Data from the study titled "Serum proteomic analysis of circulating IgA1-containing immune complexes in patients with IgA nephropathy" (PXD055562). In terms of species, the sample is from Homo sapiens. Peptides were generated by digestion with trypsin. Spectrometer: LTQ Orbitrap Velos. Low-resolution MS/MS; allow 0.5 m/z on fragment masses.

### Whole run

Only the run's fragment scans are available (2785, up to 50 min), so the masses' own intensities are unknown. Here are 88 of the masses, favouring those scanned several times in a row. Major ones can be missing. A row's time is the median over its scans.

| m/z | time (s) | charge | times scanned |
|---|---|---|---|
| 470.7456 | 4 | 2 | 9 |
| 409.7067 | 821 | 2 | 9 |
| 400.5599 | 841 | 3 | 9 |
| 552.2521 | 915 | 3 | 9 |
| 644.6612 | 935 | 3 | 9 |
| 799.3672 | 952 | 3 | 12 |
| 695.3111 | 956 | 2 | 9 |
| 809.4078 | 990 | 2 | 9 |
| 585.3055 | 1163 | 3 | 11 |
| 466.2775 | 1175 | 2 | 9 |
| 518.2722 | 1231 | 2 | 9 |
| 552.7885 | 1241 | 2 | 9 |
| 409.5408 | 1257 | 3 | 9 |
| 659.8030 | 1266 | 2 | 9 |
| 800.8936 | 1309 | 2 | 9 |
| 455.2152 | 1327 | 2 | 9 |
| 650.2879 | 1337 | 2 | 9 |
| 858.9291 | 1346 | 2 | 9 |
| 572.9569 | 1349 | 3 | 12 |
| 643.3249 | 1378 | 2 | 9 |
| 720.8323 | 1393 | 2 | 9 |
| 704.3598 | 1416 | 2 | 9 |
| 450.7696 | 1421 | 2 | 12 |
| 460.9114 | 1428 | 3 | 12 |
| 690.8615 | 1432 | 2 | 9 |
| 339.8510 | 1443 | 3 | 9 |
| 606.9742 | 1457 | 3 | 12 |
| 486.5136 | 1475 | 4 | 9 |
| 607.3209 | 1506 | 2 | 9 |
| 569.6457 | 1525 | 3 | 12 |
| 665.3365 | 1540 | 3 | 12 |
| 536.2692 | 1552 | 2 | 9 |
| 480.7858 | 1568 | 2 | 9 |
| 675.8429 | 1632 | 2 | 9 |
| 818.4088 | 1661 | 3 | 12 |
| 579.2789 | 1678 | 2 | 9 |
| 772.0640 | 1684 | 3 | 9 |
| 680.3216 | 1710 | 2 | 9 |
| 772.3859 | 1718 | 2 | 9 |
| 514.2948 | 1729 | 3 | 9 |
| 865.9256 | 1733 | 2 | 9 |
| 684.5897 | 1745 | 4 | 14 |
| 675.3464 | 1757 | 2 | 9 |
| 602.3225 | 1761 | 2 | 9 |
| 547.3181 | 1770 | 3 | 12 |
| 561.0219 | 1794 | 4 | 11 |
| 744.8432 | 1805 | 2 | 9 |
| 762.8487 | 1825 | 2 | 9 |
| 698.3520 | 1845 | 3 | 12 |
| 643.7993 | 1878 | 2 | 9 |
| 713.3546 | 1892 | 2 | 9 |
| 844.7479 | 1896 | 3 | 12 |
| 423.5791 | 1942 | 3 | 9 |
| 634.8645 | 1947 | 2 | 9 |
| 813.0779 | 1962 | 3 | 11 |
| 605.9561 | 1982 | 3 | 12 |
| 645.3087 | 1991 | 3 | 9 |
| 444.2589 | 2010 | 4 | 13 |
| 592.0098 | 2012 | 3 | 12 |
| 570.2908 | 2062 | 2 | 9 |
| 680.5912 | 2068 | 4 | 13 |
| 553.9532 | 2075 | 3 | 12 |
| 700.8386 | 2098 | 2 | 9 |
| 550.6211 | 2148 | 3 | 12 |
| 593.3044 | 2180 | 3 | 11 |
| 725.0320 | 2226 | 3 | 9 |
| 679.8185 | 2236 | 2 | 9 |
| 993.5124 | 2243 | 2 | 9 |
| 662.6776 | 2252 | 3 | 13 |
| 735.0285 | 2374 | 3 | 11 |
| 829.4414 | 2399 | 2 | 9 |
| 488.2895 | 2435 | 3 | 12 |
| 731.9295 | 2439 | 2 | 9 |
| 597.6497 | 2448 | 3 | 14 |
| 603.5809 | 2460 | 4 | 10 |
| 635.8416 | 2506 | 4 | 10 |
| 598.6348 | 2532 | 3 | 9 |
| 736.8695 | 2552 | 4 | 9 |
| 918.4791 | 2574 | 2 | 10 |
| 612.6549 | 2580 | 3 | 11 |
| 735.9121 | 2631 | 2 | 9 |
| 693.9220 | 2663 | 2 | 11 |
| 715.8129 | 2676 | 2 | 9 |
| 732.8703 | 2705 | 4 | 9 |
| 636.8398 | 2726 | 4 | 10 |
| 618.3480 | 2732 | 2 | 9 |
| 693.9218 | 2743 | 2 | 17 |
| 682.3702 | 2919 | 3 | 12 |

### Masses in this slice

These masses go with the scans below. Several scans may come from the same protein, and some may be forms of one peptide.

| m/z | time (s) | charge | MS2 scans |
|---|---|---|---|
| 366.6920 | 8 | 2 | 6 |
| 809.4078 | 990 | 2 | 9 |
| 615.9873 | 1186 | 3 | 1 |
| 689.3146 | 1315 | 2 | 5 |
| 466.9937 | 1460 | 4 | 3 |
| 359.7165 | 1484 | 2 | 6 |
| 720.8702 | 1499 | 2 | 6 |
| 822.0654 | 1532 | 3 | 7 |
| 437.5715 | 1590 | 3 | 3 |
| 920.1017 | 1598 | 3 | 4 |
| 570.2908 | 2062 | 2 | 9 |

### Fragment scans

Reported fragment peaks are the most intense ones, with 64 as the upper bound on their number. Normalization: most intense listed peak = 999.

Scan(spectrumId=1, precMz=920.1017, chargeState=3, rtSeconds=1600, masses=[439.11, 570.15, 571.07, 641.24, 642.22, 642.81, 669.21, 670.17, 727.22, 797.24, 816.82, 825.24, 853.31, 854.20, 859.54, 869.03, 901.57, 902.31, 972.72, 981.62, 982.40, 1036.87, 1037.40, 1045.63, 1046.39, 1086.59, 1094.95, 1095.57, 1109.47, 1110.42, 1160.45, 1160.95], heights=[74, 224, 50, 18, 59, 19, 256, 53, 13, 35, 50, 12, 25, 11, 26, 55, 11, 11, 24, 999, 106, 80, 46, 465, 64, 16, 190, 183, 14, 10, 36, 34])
Peak identities:
- y8, 853.31
- y12^2+, 642.22
- y17^2+, 869.03
- y19^2+, 981.62
- y20^2+, 1045.63
- y21^2+, 1094.95
- y22^2+, 1160.45
- y24^3+, 859.54
- b4, 439.11
- b5, 570.15
- b6, 669.21
- b7, 797.24
- b10, 1109.47
- y20-NH3^2+ or y20-H2O^2+, 1036.87
- b5 M+1, 571.07
- b6 M+1, 670.17
- y8 M+1, 854.20
- b10 M+1, 1110.42
ID: (pyro)-QAQQMVQPQSPVAVSQSKPGCYDNGK (highly likely, 90%)
Source protein: Fibronectin (FN1, P02751)

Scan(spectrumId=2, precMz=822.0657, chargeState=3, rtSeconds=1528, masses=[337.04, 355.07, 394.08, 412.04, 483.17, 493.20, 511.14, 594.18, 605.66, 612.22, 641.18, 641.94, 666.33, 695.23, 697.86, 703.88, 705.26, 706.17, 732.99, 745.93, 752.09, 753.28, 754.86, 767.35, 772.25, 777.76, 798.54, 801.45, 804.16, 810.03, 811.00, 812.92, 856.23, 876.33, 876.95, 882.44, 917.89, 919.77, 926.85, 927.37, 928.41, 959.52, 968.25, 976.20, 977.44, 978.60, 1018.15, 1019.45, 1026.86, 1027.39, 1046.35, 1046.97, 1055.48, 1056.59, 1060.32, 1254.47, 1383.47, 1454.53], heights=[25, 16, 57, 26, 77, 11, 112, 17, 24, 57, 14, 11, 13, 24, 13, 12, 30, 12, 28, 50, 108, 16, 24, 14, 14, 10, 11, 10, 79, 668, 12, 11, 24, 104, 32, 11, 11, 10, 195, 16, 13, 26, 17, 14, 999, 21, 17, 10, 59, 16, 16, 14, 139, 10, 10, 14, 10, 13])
Peak identities:
- y11^2+, 605.66
- y13^2+, 705.26
- y14^2+, 754.86
- y16^2+, 876.33
- y17^2+, 926.85
- y18^2+, 977.44
- y19^2+, 1026.86
- y21^3+, 732.99
- y22^3+, 752.09
- b5, 412.04
- b6, 511.14
- b7, 612.22
- b17^2+, 856.23
- y15-H2O^2+, 810.03
- b4-H2O, 337.04
- b8-H2O, 695.23
- a6, 483.17
- b11 or y20^2+, 1055.48
ID: (pyro)-QVGSGVTTDQVQAEAKESGPTTYK (almost certain, 99%)
Source protein: Immunoglobulin heavy constant mu (IGHM, P01871) (or a close relative)

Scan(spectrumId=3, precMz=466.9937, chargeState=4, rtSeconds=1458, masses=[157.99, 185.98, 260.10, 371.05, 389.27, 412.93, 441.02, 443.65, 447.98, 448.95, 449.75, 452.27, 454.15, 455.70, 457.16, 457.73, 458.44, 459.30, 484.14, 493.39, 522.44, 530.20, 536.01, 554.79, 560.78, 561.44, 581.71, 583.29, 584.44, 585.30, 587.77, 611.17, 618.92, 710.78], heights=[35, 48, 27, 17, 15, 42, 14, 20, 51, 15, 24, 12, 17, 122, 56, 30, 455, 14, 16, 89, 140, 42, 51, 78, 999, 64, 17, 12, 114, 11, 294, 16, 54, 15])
Peak identities:
- y2, 260.10
- y11^2+, 618.92
- y12^3+, 455.70
- y14^3+, 522.44
- y15^3+, 560.78
- y16^3+, 584.44
- b2, 185.98
- a2, 157.99
- y13^3+ or b14^3+, 493.39
ID: NADSLQASLRPHADELK (almost certain, 99%)
Source protein: Apolipoprotein A-IV (APOA4, P06727)

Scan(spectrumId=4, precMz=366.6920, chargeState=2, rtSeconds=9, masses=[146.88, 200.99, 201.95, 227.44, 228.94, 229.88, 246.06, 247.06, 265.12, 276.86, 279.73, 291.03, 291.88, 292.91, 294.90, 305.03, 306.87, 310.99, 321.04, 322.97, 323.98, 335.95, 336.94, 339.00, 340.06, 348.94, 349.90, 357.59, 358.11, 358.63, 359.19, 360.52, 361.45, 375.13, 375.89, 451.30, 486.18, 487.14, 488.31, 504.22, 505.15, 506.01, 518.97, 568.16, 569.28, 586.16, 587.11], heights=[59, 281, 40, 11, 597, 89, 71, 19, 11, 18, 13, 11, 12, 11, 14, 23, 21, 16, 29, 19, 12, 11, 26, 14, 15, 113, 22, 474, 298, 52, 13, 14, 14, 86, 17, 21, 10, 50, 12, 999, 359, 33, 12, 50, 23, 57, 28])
Peak identities: no ion series assigned
ID: no reliable match

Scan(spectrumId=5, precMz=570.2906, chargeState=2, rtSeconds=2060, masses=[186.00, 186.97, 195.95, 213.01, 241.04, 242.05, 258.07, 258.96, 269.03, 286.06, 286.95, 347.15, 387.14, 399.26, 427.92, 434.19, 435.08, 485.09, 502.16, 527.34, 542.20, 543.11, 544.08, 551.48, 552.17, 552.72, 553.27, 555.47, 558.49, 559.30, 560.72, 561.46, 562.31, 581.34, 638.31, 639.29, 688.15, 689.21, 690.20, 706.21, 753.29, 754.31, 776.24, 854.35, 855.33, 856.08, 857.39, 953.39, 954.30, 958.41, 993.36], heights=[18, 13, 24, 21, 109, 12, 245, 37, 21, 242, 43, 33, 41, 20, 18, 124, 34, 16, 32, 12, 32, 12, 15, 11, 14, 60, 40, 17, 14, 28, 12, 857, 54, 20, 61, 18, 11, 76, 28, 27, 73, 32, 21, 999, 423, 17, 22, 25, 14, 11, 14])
Peak identities: no ion series assigned
ID: no reliable match

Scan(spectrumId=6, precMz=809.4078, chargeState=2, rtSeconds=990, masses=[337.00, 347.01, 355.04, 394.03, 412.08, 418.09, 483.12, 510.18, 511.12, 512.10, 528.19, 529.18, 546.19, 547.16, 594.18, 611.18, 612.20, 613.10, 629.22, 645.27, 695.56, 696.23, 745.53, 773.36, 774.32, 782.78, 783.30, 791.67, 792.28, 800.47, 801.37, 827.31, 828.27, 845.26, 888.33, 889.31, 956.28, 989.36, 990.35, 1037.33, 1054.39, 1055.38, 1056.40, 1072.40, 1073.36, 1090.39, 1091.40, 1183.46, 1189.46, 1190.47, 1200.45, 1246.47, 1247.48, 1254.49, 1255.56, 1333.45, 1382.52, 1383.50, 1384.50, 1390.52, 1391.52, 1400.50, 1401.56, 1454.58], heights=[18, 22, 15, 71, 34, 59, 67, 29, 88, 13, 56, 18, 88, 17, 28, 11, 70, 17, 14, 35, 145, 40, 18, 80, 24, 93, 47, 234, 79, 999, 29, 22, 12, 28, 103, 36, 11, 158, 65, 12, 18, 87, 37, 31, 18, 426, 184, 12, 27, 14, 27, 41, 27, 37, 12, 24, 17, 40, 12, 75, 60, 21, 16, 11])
Peak identities:
- y3, 347.01
- y4, 418.09
- y5, 546.19
- y6, 645.27
- y7, 773.36
- y8, 888.33
- y9, 989.36
- y10, 1090.39
- y11, 1189.46
- y12, 1246.47
- y13, 1333.45
- y14, 1390.52
- y14^2+, 695.56
- b7, 629.22
- b9, 845.26
- b12, 1200.45
- b14, 1400.50
- b4-NH3, 355.04
- b5-NH3, 412.08
- b6-H2O, 510.18
- b6-NH3, 511.12
- b7-H2O, 611.18
- b7-NH3, 612.20
- b9-H2O, 827.31
- b11-H2O, 1054.39
- b11-NH3, 1055.38
- b12-NH3, 1183.46
- b13-NH3, 1254.49
- b14-H2O, 1382.52
- b14-NH3, 1383.50
- b15-NH3, 1454.58
- precursor-H2O^2+, 800.47
- b6-NH3 M+1, 512.10
- y5 M+1, 547.16
- b7-NH3 M+1, 613.10
- y7 M+1, 774.32
- y8 M+1, 889.31
- y9 M+1, 990.35
- b11-NH3 M+1, 1056.40
- y10 M+1, 1091.40
- y11 M+1, 1190.47
- y12 M+1, 1247.48
- b13-NH3 M+1, 1255.56
- b14-NH3 M+1, 1384.50
- y14 M+1, 1391.52
- b14 M+1, 1401.56
ID: QVGSGVTTDQVQAEAK (almost certain, 99%)
Source protein: Immunoglobulin heavy constant mu (IGHM, P01871) (or a close relative)

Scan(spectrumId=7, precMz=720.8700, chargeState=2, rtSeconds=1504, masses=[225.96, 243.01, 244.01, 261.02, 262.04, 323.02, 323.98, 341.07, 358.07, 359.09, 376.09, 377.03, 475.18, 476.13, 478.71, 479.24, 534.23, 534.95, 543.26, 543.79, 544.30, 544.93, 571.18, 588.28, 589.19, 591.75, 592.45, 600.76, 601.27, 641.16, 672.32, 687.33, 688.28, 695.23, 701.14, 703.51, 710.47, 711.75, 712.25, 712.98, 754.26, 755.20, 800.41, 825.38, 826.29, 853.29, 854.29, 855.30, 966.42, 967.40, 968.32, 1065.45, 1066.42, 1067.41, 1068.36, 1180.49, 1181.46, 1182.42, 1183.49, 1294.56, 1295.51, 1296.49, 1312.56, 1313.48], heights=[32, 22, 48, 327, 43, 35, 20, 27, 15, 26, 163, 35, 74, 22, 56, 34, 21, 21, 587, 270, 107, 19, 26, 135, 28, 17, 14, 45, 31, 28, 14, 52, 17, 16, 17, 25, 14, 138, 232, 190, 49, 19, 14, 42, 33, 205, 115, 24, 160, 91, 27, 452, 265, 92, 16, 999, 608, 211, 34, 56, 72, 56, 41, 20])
Peak identities: no ion series assigned
ID: none found

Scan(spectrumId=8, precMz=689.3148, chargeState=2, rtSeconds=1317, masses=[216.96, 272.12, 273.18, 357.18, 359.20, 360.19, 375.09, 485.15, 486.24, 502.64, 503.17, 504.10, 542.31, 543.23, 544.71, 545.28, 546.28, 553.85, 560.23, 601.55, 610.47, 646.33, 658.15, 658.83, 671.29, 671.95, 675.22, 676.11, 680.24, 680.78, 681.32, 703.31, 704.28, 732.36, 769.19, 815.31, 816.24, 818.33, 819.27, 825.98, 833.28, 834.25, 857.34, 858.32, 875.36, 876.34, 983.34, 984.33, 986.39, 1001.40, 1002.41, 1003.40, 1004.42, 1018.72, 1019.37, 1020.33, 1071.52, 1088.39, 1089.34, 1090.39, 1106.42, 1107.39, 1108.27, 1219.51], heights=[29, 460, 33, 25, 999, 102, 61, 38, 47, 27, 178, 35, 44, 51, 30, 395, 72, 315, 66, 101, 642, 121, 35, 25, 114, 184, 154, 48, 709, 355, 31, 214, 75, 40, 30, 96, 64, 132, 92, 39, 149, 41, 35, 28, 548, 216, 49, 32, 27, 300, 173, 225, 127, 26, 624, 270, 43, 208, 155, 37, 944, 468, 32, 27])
Peak identities:
- y3, 359.20
- y4, 545.28
- y5, 646.33
- y6, 703.31
- y7, 818.33
- y8, 875.36
- y9, 1003.40
- y10, 1106.42
- y10^2+, 553.85
- y11, 1219.51
- y11^2+, 610.47
- b4, 375.09
- b5, 503.17
- b6, 560.23
- b7, 675.22
- b8, 732.36
- b9, 833.28
- b10, 1019.37
- y8-H2O, 857.34
- y9-NH3, 986.39
- b4-H2O, 357.18
- b5-H2O, 485.15
- b5-NH3, 486.24
- b6-H2O, 542.31
- b6-NH3, 543.23
- b7-NH3, 658.15
- b9-H2O, 815.31
- b10-H2O, 1001.40
- y2 or b3, 272.12
- b11-H2O or y10-H2O, 1088.39
- precursor-H2O^2+, 680.24
- y3 M+1, 360.19
- b5 M+1, 504.10
- y4 M+1, 546.28
- b7 M+1, 676.11
- b9 M+1, 834.25
- y8 M+1, 876.34
- b10-H2O M+1, 1002.41
- y9 M+1, 1004.42
- b10 M+1, 1020.33
- y10 M+1, 1107.39
ID: SAICQGDGTWSPR (almost certain, 99%)
Source protein: C4b-binding protein alpha chain (C4BPA, P04003)

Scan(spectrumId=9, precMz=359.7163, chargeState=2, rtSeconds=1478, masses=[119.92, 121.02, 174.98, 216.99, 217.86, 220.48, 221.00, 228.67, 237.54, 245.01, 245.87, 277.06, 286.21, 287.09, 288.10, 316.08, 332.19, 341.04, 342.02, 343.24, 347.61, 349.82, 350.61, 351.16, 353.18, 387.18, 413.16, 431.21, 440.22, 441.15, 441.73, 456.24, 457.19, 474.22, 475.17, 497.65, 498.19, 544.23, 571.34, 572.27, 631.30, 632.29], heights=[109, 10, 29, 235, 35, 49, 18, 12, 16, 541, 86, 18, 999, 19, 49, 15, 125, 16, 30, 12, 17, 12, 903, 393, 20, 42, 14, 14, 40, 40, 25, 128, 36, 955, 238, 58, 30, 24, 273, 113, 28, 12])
Peak identities: no ion series assigned
ID: not identified

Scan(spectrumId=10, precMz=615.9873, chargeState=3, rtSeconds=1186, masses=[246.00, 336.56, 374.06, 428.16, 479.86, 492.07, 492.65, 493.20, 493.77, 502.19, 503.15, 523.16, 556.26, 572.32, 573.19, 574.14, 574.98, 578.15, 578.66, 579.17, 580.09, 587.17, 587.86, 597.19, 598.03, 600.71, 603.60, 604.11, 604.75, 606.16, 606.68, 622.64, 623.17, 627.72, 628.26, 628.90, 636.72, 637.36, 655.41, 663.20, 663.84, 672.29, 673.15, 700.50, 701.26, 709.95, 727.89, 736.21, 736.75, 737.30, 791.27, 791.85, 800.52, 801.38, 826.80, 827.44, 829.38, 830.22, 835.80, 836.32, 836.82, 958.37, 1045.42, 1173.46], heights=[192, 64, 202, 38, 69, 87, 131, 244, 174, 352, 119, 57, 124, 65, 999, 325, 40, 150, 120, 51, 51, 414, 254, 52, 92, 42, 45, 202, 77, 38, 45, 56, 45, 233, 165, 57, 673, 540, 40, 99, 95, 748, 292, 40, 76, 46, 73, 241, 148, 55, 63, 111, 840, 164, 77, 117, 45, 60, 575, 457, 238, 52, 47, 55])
Peak identities: no ion series assigned
ID: unidentified

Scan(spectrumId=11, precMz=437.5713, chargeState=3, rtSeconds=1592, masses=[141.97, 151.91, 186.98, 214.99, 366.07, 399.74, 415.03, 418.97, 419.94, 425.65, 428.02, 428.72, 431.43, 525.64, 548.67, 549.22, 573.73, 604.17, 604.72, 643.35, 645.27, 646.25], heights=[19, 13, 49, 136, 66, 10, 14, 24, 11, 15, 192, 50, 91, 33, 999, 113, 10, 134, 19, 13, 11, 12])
Peak identities: no ion series assigned
ID: unidentified

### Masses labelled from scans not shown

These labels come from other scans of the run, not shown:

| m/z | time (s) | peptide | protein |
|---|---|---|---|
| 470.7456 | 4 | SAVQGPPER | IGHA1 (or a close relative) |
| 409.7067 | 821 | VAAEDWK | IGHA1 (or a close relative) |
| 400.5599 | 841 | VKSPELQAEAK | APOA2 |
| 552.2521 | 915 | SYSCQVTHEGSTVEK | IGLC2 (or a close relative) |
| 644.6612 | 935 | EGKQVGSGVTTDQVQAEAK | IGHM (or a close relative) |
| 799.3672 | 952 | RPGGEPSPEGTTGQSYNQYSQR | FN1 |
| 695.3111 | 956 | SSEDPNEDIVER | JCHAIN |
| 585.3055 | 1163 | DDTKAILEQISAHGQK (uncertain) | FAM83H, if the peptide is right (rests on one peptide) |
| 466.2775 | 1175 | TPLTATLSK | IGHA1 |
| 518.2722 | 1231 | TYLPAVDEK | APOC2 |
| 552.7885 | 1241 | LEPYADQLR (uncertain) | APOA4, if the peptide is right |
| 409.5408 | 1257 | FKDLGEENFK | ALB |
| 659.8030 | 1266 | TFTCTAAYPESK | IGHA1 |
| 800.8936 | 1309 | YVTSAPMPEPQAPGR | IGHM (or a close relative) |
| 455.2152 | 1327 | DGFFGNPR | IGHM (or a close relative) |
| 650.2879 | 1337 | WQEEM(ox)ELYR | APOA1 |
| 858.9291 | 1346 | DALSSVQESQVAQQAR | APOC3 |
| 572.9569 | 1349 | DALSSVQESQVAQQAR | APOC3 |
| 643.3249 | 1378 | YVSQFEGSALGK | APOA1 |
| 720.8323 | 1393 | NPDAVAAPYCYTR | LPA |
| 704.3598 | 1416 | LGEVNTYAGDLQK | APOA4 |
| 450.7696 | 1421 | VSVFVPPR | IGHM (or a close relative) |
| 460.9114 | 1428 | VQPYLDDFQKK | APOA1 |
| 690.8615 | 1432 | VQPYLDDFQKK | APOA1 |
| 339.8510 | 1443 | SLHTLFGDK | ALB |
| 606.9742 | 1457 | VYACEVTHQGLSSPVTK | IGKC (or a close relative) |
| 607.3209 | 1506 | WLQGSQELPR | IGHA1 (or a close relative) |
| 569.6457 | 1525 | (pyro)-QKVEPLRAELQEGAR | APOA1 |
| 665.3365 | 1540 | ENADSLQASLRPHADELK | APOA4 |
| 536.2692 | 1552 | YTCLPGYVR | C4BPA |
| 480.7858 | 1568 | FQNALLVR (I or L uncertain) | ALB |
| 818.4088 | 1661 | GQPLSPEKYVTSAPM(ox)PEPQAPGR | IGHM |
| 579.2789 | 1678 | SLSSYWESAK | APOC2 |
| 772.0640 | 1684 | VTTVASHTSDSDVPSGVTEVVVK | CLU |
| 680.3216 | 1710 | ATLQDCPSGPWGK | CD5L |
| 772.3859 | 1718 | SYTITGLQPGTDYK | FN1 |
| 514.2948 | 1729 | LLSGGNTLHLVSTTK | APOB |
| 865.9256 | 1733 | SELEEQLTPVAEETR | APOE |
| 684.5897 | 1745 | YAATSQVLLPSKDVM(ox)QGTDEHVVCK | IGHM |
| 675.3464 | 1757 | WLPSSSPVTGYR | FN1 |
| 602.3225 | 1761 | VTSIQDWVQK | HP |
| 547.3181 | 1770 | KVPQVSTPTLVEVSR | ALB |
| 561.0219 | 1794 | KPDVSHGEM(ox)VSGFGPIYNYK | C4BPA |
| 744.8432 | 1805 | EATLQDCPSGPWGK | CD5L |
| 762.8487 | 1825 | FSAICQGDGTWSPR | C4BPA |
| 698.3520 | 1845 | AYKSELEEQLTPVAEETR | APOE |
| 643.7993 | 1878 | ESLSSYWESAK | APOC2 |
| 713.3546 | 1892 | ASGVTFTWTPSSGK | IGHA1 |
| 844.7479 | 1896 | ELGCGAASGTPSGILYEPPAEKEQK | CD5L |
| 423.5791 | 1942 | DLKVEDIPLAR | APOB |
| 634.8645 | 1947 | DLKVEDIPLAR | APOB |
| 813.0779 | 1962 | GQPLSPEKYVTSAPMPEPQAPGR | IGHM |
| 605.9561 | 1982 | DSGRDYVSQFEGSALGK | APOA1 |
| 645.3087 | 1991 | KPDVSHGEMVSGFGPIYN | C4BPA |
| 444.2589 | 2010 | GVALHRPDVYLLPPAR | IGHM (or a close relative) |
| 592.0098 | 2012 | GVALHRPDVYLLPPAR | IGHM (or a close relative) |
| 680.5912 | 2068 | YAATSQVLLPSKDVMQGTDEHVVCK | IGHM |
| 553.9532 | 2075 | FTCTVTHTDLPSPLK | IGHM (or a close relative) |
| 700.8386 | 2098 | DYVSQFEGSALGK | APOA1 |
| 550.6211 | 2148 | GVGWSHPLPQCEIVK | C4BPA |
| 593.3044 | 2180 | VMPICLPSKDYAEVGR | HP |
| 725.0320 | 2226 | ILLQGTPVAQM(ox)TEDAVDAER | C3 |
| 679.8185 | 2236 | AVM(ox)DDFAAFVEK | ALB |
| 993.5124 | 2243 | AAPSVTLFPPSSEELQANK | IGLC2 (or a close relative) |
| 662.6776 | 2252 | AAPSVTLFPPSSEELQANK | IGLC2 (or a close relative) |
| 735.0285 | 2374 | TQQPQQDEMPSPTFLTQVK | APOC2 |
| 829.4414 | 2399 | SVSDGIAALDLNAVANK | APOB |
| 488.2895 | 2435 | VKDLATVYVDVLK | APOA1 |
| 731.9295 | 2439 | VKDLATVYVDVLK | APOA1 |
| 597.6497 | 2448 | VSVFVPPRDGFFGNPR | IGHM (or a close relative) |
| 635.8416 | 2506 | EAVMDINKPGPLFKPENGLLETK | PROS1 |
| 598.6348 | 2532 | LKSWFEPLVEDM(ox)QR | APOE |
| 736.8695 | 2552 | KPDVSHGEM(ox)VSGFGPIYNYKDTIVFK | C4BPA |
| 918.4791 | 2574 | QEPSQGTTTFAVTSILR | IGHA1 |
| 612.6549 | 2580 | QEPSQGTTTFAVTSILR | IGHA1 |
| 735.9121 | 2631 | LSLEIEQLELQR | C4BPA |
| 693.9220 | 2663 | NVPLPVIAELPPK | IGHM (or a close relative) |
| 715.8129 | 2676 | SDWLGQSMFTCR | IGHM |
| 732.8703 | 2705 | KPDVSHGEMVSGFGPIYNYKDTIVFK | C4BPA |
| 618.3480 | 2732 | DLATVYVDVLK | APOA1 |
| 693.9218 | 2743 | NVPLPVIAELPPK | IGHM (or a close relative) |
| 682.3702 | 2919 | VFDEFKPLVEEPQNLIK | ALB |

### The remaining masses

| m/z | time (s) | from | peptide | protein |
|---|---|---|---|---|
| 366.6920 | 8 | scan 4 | unknown | - |
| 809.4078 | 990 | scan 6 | QVGSGVTTDQVQAEAK | IGHM (or a close relative) |
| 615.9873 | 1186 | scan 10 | unknown | - |
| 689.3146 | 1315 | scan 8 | SAICQGDGTWSPR | C4BPA |
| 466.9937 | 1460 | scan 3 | NADSLQASLRPHADELK | APOA4 |
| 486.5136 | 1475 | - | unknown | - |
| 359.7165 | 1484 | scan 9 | unknown | - |
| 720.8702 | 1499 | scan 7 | unknown | - |
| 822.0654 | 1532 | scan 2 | (pyro)-QVGSGVTTDQVQAEAKESGPTTYK | IGHM (or a close relative) |
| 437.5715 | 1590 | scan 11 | unknown | - |
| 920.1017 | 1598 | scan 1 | (pyro)-QAQQMVQPQSPVAVSQSKPGCYDNGK | FN1 |
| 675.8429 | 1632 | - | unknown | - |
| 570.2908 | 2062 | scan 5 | unknown | - |
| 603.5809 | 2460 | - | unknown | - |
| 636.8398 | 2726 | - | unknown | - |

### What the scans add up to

- Scans 2 and 6: 2 peptides of Immunoglobulin heavy constant mu (IGHM, P01871). These scans cover residues 154-177 of its 474 residues. Each could also come from a close relative.